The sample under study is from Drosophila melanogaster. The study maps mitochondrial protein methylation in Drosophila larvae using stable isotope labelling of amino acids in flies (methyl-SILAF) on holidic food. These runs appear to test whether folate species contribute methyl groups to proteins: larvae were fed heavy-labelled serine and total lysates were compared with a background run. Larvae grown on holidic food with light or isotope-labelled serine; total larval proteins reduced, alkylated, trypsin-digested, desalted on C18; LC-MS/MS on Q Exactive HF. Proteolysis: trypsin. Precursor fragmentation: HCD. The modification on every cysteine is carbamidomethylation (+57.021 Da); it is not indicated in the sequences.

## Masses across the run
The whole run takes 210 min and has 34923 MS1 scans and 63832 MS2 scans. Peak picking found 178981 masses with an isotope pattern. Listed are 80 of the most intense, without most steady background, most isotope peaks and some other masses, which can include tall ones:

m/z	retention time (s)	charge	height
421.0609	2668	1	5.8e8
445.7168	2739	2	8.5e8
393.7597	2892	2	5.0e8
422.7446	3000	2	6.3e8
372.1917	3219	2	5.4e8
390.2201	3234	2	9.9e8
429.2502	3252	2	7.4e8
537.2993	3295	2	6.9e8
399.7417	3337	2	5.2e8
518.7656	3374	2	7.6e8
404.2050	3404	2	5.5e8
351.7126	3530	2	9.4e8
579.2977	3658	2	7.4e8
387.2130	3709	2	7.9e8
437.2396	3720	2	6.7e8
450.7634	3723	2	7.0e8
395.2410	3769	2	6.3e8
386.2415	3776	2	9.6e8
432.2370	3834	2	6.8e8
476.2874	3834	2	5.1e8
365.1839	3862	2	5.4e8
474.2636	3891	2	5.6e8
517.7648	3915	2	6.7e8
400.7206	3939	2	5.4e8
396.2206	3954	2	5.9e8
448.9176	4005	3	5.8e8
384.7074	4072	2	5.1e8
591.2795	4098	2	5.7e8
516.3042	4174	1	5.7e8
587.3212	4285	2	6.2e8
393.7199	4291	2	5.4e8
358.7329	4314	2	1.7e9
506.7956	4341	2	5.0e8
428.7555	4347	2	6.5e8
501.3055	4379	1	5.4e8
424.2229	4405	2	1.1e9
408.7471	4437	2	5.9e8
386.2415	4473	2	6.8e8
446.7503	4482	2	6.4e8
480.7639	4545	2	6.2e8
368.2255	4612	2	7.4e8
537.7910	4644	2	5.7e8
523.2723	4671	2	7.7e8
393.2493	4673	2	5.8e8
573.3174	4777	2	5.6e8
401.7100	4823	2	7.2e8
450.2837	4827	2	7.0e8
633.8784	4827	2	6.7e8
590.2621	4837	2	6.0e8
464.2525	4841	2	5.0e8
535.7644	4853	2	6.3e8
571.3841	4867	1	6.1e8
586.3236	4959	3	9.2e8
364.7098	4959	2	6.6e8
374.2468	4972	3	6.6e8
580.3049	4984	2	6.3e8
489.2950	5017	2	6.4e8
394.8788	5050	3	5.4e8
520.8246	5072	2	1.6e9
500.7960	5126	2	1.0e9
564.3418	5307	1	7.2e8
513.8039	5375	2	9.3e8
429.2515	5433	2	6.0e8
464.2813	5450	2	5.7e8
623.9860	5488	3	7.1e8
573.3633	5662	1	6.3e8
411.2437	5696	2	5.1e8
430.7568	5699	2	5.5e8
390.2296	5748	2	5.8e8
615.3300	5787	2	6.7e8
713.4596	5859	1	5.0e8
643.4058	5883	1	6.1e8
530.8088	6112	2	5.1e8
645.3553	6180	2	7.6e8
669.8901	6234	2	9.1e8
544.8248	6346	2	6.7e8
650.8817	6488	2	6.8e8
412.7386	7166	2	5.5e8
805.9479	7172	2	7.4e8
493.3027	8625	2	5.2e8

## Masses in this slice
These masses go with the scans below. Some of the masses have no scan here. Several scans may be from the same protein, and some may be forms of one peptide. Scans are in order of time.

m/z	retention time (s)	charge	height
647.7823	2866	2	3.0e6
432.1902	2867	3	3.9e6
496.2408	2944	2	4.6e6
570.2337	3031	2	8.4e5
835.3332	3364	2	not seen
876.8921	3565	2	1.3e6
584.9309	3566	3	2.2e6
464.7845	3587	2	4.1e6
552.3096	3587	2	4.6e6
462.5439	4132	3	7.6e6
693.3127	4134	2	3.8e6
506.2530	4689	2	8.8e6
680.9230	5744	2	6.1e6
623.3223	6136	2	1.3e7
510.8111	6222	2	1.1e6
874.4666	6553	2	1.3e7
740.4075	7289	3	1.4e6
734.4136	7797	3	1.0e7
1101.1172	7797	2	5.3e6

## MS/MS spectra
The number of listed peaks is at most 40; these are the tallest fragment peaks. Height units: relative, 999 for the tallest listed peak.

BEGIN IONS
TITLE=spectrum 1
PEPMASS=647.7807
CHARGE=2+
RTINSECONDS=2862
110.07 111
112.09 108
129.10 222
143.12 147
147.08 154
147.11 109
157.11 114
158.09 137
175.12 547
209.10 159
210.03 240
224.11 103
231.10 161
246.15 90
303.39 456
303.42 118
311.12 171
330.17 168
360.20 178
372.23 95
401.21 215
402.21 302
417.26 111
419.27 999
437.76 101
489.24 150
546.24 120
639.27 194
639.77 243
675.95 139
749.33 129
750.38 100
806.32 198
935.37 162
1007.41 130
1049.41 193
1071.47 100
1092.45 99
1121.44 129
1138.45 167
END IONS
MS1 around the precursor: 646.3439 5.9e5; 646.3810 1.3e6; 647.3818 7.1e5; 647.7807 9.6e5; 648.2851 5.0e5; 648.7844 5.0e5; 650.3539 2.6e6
Ion assignments: 112.09: immonium R-NH3 | 157.11: y1-H2O | 158.09: y1-NH3 | 175.12: y1 | 360.20: y3 | 489.24: y4 | 546.24: b4 | 639.27: precursor-NH3++ | 639.77: precursor-NH3++ iso1 | 749.33: y6 | 806.32: b6 | 935.37: b7 | 1007.41: y8 | 1049.41: b8 | 1121.44: y9-NH3 | 1138.45: y9
Candidate sequences:
#1 RMEEMEENAR (almost certain, 99%)
Protein: Mitochondrial import inner membrane translocase subunit Tim10B (Tim9b, Q9Y0V3)

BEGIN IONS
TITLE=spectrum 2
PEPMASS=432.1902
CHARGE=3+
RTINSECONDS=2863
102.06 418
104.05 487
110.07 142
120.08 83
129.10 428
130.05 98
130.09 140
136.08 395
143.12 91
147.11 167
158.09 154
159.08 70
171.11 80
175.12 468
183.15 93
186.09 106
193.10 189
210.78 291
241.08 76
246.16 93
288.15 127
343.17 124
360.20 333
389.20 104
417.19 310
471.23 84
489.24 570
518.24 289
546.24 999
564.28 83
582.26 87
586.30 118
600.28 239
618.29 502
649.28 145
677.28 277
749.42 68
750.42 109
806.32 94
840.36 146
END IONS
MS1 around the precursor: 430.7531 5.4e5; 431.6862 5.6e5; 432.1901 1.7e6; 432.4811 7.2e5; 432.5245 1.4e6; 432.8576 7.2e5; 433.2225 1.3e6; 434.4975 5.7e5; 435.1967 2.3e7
Same neutral mass as scan 1, at another charge and at about the same time. The peaks in common include that scan's b4, b6, y1, y3 and y4.
Ion assignments: 102.06: immonium E | 104.05: immonium M | 158.09: y1-NH3 | 175.12: y1 | 186.09: int. NA | 246.16: y2 | 288.15: b2 | 343.17: y3-NH3 | 360.20: y3 | 389.20: a3 | 417.19: b3 | 471.23: y4-H2O | 489.24: y4 | 518.24: a4 | 546.24: b4 | 600.28: y5-H2O | 618.29: y5 | 649.28: a5 | 677.28: b5 | 806.32: b6
Candidate sequences:
#1 RMEEMEENAR (almost certain, 99%)
Protein: Mitochondrial import inner membrane translocase subunit Tim10B (Tim9b, Q9Y0V3)

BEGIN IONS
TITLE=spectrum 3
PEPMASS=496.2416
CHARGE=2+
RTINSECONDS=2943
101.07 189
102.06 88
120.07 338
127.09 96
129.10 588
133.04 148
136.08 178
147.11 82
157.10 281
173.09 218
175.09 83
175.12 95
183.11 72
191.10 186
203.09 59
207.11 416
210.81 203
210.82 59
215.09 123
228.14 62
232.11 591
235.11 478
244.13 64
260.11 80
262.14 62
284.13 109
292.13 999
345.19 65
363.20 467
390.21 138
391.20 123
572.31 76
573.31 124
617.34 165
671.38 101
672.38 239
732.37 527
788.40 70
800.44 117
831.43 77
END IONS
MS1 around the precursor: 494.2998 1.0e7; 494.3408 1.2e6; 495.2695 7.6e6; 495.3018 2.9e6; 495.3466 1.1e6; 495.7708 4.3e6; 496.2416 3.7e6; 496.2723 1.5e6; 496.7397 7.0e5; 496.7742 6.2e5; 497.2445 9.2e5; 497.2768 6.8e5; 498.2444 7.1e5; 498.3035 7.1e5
Ion assignments: 101.07: immonium Q | 133.04: a1 | 175.12: y1 | 232.11: a2 | 260.11: b2 | 390.21: y3 | 617.34: y5 | 732.37: y6 | 831.43: y7
Candidate sequences:
#1 CVDNLSQR (highly likely, 90%)
Protein: Mitochondrial import inner membrane translocase subunit Tim10B (Tim9b, Q9Y0V3)

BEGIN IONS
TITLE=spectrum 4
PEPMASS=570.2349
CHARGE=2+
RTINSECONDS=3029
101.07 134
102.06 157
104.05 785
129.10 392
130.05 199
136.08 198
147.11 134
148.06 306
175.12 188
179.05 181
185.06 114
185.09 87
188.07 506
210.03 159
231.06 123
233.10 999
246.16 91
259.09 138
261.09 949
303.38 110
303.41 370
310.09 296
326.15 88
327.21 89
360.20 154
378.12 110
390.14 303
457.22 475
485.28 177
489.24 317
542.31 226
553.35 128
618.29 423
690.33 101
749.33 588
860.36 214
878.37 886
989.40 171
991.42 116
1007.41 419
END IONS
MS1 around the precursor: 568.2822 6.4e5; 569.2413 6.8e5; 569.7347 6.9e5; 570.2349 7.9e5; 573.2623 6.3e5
Ion assignments: 102.06: immonium E | 104.05: immonium M | 175.12: y1 | 233.10: a2 | 246.16: y2 | 259.09: int. EE | 261.09: b2 | 360.20: y3 | 390.14: b3 | 489.24: y4 | 618.29: y5 | 749.33: y6 | 860.36: y7-H2O | 878.37: y7 | 989.40: y8-H2O | 1007.41: y8
Candidate sequences:
#1 MEEMEENAR picked at isotope +1 (almost certain, 99%)
Protein: Mitochondrial import inner membrane translocase subunit Tim10B (Tim9b, Q9Y0V3)

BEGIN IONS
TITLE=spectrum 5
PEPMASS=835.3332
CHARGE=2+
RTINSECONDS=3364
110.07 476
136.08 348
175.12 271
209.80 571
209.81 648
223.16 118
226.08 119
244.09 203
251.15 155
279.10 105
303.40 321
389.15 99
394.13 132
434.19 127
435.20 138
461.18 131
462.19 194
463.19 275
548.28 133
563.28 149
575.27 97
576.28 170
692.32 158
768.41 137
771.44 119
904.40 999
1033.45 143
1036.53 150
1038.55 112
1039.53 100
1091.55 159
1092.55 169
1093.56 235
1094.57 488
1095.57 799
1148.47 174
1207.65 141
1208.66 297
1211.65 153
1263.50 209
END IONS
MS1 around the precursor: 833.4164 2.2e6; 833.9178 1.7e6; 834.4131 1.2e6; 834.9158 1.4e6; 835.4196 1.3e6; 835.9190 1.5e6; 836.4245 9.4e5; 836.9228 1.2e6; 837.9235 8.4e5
Ion assignments: 136.08: immonium Y | 175.12: y1 | 226.08: b2-H2O | 244.09: b2 | 389.15: b3-H2O | 394.13: int. YDD | 563.28: y5 | 692.32: y6 | 904.40: y8 | 1033.45: y9 | 1148.47: y10 | 1263.50: y11
Candidate sequences:
#1 ENYDDEPDETASER (almost certain, 99%)
Protein: Mitochondrial import receptor subunit TOM22 homolog (mge, Q9VZL1)

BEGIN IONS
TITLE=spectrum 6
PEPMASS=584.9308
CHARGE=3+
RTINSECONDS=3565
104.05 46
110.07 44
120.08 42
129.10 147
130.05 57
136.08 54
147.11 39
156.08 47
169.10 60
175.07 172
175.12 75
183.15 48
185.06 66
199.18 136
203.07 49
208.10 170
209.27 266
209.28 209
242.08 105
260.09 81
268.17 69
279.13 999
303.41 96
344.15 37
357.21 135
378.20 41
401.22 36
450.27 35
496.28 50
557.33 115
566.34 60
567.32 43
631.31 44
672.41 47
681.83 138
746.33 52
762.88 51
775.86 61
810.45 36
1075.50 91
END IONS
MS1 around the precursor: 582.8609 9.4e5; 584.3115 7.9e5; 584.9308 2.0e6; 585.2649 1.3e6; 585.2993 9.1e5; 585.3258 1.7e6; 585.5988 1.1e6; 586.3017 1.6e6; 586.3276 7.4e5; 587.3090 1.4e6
Ion assignments: 104.05: immonium M | 175.07: a2 | 175.12: y1 | 185.06: b2-H2O | 203.07: b2 | 242.08: b3-H2O | 260.09: b3 | 401.22: y3 | 631.31: y5 | 681.83: y13++ | 746.33: y6 | 775.86: y15++ | 1075.50: y10
Candidate sequences:
#1 DSGMSSLGGSKDETPER (almost certain, 99%)
Protein: Mitochondrial import receptor subunit TOM22 homolog (mge, Q9VZL1)

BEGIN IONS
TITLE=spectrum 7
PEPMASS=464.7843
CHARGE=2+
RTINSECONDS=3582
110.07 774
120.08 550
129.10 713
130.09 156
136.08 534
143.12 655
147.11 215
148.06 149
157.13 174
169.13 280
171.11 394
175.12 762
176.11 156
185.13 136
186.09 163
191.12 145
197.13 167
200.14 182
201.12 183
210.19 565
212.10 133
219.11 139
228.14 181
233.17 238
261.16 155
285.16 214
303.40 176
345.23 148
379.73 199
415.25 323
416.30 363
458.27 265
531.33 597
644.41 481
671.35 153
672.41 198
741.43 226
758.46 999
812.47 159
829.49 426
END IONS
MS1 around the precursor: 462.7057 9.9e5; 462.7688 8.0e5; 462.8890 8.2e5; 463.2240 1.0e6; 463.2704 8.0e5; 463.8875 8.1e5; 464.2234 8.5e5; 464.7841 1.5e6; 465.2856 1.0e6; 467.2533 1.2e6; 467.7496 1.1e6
Ion assignments: 129.10: y1-H2O | 130.09: y1-NH3 | 143.12: a2 | 147.11: y1 | 171.11: b2 | 186.09: int. AN | 200.14: int. NL-CO | 228.14: int. NL | 285.16: b3 | 379.73: y6++ | 415.25: y7++ | 416.30: y3 | 531.33: y4 | 644.41: y5 | 741.43: y6-NH3 | 758.46: y6 | 812.47: y7-NH3 | 829.49: y7
Candidate sequences:
#1 VANLDRIK (almost certain, 99%)
Protein: Lamin Dm0 (Lam, P08928)

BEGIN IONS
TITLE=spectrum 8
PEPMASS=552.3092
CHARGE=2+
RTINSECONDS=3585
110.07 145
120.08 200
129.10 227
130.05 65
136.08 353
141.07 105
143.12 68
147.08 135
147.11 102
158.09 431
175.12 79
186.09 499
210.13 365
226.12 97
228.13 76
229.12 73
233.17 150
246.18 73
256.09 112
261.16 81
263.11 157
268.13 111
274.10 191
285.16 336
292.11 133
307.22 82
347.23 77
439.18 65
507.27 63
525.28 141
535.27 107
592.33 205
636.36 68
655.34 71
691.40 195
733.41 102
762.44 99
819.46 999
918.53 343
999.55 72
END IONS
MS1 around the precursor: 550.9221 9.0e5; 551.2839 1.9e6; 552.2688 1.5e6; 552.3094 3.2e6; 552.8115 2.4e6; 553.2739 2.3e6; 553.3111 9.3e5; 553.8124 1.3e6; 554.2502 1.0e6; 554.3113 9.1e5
Ion assignments: 129.10: y1-H2O | 147.11: y1 | 158.09: a2 | 186.09: b2 | 228.13: int. AVG | 246.18: y2 | 268.13: b3-NH3 | 285.16: b3 | 347.23: y3 | 592.33: y6 | 691.40: y7 | 762.44: y8 | 819.46: y9 | 918.53: y10
Candidate sequences:
#1 NAVGAVSSATVK (almost certain, 99%)
Protein: Mitochondrial import receptor subunit TOM22 homolog (mge, Q9VZL1)

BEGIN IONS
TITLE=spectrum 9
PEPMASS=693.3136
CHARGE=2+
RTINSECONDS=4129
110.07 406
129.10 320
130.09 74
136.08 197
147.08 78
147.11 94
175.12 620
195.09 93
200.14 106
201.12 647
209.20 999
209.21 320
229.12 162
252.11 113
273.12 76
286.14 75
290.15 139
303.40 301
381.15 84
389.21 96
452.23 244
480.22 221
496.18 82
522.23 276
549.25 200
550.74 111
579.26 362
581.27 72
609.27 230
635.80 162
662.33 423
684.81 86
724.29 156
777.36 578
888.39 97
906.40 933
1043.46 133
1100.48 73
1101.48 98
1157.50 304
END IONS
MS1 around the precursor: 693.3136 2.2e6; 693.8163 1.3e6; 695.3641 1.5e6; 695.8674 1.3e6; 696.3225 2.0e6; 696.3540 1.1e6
Ion assignments: 110.07: immonium H | 175.12: y1 | 195.09: int. GH | 201.12: a2 | 229.12: b2 | 252.11: int. GGH | 273.12: y2-NH3 | 286.14: b3 | 290.15: y2 | 381.15: int. GGHE | 389.21: y3 | 452.23: a5 | 480.22: b5 | 522.23: y8++ | 549.25: y4 | 550.74: y9++ | 579.26: y10++ | 581.27: a6 | 609.27: b6 | 635.80: y11++ | 662.33: y5 | 724.29: b7 | 777.36: y6 | 888.39: y7-H2O | 906.40: y7 | 1043.46: y8 | 1100.48: y9 | 1101.48: y9 iso1 | 1157.50: y10
Candidate sequences:
#1 DLGGHEDLCVDR (almost certain, 99%)
Protein: Mitochondrial import inner membrane translocase subunit Tim10B (Tim9b, Q9Y0V3)

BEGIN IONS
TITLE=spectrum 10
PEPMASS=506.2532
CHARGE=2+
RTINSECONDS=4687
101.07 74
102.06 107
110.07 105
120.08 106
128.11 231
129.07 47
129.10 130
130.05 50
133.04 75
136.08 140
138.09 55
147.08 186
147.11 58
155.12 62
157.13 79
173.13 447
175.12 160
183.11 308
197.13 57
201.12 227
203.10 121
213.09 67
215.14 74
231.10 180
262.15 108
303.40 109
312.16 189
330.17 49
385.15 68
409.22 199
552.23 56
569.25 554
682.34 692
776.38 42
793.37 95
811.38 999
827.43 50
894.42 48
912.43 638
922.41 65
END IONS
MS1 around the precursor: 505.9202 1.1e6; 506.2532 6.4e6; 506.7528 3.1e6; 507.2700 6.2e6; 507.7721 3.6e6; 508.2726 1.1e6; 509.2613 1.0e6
Ion assignments: 102.06: immonium E | 120.08: immonium F | 133.04: immonium C(cam) | 173.13: a2 | 175.12: y1 | 183.11: b2-H2O | 201.12: b2 | 203.10: int. TE-CO | 213.09: int. TE-H2O | 231.10: int. TE | 262.15: y2 | 312.16: b3-H2O | 330.17: b3 | 409.22: y3 | 552.23: y4-NH3 | 569.25: y4 | 682.34: y5 | 793.37: y6-H2O | 811.38: y6 | 894.42: y7-H2O | 912.43: y7
Candidate sequences:
#1 VTELCFSR (almost certain, 99%)
Protein: Mitochondrial import inner membrane translocase subunit Tim10B (Tim9b, Q9Y0V3)

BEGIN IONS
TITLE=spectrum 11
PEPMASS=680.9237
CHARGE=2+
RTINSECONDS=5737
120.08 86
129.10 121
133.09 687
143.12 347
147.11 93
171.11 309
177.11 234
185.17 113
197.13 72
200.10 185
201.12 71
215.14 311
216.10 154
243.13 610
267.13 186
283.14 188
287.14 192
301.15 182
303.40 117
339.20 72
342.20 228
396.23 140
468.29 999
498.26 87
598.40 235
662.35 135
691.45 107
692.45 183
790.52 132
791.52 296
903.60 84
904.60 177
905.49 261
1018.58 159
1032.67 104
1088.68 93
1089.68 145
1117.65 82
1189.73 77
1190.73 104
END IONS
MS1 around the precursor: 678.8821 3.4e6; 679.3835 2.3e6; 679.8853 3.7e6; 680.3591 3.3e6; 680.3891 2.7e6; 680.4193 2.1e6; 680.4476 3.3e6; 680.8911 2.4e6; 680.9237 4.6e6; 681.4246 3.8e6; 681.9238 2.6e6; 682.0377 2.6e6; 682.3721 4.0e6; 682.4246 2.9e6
Ion assignments: 216.10: b2 | 287.14: b3 | 791.52: y6 | 904.60: y7
Candidate sequences:
#1 QSAVALLKYVLR (about even, 40%)
#2 TGLIPTPKRHIK (less likely, 10%)
The fragments do not clearly separate these candidates.
Protein: HDC14842 (HDC14842, Q6IJI9), if the peptide is right

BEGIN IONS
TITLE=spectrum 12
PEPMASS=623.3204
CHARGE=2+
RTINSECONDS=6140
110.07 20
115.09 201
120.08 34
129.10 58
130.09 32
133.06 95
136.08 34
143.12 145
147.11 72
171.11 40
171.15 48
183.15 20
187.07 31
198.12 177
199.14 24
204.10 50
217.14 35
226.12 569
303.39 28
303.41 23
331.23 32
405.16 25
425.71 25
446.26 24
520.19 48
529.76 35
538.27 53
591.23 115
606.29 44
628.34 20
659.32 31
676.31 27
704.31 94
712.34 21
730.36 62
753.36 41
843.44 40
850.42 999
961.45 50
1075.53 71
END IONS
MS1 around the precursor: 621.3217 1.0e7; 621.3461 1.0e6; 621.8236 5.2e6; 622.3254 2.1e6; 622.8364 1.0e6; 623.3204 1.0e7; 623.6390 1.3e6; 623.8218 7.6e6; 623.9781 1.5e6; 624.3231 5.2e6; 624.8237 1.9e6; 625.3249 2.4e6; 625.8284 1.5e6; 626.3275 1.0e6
Ion assignments: 120.08: immonium F | 129.10: y1-H2O | 130.09: y1-NH3 | 143.12: a2 | 147.11: y1 | 171.11: b2 | 187.07: int. DA | 198.12: int. PQ-CO | 226.12: int. PQ | 331.23: y3 | 405.16: int. PFC | 425.71: y7++ | 446.26: y4 | 520.19: int. PFCD | 529.76: y9-NH3++ | 538.27: y9++ | 591.23: int. PFCDA | 606.29: y5 | 704.31: int. PFCDAI | 753.36: y6 | 850.42: y7 | 961.45: y8-NH3 | 1075.53: y9
Candidate sequences:
#1 GIPQPFCDAIK (almost certain, 99%)
Protein: NADH-ubiquinone oxidoreductase chain 1 (mt:ND1, P18929)

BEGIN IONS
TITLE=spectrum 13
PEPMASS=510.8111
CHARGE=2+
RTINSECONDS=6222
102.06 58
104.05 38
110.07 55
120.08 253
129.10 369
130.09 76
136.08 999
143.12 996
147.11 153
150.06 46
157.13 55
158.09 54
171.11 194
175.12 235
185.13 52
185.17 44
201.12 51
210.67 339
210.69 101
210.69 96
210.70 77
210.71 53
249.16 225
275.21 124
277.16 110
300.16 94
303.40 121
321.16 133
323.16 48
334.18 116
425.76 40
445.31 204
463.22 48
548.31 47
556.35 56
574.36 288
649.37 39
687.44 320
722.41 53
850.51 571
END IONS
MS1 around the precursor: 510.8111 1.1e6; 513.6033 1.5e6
Ion assignments: 102.06: immonium E | 129.10: y1-H2O | 130.09: y1-NH3 | 136.08: immonium Y | 143.12: a2 | 147.11: y1 | 171.11: b2 | 249.16: int. IY-CO | 275.21: y2 | 277.16: int. IY | 300.16: int. LEG | 334.18: b3 | 425.76: y7++ | 445.31: y4 | 463.22: int. YLEG | 556.35: y5-H2O | 574.36: y5 | 687.44: y6 | 850.51: y7
Candidate sequences:
#1 GIYLEGLKK (almost certain, 99%)
Protein: Enoyl-CoA delta isomerase 1, mitochondrial (Dmel\CG4598, Q9VL68)

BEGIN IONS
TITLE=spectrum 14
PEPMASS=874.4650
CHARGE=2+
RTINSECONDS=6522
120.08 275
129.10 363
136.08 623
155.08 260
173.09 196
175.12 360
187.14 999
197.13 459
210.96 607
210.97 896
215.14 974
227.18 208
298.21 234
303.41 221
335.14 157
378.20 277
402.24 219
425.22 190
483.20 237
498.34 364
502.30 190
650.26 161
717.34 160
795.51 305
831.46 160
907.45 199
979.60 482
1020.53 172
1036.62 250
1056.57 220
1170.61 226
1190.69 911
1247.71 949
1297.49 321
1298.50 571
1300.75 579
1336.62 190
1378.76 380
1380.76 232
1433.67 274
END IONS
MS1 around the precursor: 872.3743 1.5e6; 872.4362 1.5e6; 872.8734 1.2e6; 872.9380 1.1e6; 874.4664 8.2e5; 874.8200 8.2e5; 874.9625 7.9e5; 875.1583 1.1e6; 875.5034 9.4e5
Ion assignments: 155.08: b2 | 175.12: y1 | 483.20: b6-H2O | 498.34: y4 | 795.51: y7 | 979.60: y9 | 1036.62: y10 | 1190.69: y12 | 1247.71: y13 | 1378.76: y14
Candidate sequences:
#1 GPGSAMGPGGPSPSLPLIR (almost certain, 99%)
Protein: Mitochondrial import receptor subunit TOM22 homolog (mge, Q9VZL1)

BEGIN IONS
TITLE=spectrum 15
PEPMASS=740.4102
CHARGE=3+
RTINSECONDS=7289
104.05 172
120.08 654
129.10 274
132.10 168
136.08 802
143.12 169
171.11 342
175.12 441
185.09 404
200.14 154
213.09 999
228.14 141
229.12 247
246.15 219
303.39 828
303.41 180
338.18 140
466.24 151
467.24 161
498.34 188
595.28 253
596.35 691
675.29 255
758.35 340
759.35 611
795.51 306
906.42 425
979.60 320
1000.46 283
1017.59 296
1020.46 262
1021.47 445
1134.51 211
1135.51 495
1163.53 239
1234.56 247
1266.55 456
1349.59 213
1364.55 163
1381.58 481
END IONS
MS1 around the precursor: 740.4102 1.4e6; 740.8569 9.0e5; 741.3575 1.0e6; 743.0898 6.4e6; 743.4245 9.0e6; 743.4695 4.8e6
Ion assignments: 104.05: immonium M | 175.12: y1 | 200.14: a2 | 228.14: b2 | 498.34: y4 | 795.51: y7 | 979.60: y9
Candidate sequences:
#1 QVLLGPGSAM(ox)GPGGPSPSLPLIR picked at isotope +2 (about even, 50%)
Protein: Mitochondrial import receptor subunit TOM22 homolog (mge, Q9VZL1), if the peptide is right

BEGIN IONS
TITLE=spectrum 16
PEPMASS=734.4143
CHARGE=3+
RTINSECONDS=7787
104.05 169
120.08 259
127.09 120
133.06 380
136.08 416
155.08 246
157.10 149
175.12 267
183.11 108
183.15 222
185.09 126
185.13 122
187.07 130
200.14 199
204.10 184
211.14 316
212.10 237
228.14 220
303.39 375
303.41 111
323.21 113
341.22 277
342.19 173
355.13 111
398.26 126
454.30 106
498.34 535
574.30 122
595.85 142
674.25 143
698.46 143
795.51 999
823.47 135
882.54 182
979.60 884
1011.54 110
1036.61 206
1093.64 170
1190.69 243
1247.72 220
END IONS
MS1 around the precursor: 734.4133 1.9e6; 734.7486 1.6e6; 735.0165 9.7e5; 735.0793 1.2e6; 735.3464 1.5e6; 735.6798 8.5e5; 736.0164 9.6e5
Relative to scan 14, the neutral mass is about 453.31 Da heavier. The peaks in common include scan 14's y1, y4, y7, y9, y10, y12 and y13.
Ion assignments: 104.05: immonium M | 127.09: int. GP-CO | 155.08: int. GP | 157.10: int. PS-CO | 175.12: y1 | 183.15: int. LP-CO | 185.09: int. PS | 200.14: a2 | 211.14: int. LP | 212.10: int. GPG | 228.14: b2 | 323.21: b3-H2O | 341.22: b3 | 398.26: y7++ | 454.30: b4 | 498.34: y4 | 595.85: y12++ | 698.46: y6 | 795.51: y7 | 823.47: b9 | 882.54: y8 | 979.60: y9 | 1011.54: b11 | 1036.61: y10 | 1093.64: y11 | 1190.69: y12 | 1247.72: y13
Candidate sequences:
#1 QVLLGPGSAMGPGGPSPSLPLIR (almost certain, 99%)
Protein: Mitochondrial import receptor subunit TOM22 homolog (mge, Q9VZL1)

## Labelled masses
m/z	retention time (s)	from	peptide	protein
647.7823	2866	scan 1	RMEEMEENAR	Tim9b
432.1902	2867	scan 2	RMEEMEENAR	Tim9b
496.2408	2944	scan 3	CVDNLSQR	Tim9b
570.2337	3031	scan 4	MEEMEENAR picked at isotope +1	Tim9b
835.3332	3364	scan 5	ENYDDEPDETASER	mge
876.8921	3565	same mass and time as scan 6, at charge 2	DSGMSSLGGSKDETPER	mge
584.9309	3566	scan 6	DSGMSSLGGSKDETPER	mge
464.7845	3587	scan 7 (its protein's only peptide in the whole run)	VANLDRIK	Lam (rests on one peptide)
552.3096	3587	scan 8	NAVGAVSSATVK	mge
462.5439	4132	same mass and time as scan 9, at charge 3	DLGGHEDLCVDR	Tim9b
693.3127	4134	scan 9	DLGGHEDLCVDR	Tim9b
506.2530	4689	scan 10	VTELCFSR	Tim9b
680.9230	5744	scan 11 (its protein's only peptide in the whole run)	QSAVALLKYVLR (only a guess)	HDC14842 (Q6IJI9), if the peptide is right (rests on one peptide)
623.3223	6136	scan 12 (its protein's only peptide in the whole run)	GIPQPFCDAIK	mt:ND1 (rests on one peptide)
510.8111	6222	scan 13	GIYLEGLKK	Enoyl-CoA delta isomerase 1, mitochondrial (Q9VL68)
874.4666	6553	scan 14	GPGSAMGPGGPSPSLPLIR	mge
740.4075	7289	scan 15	QVLLGPGSAM(ox)GPGGPSPSLPLIR picked at isotope +2 (uncertain)	mge, if the peptide is right
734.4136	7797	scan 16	QVLLGPGSAMGPGGPSPSLPLIR	mge
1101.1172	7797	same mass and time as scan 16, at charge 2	QVLLGPGSAMGPGGPSPSLPLIR	mge

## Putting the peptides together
- Scans 1, 2, 3, 4, 9 and 10: 5 peptides of Mitochondrial import inner membrane translocase subunit Tim10B (Tim9b, Q9Y0V3). These scans cover residues 18-45 and 72-81 of its 117 residues.
- Scans 5, 6, 8, 14 and 16: 5 peptides of Mitochondrial import receptor subunit TOM22 homolog (mge, Q9VZL1). These scans cover residues 13-29, 42-55, 69-80 and 126-148 of its 148 residues. Scan 15 may belong here too.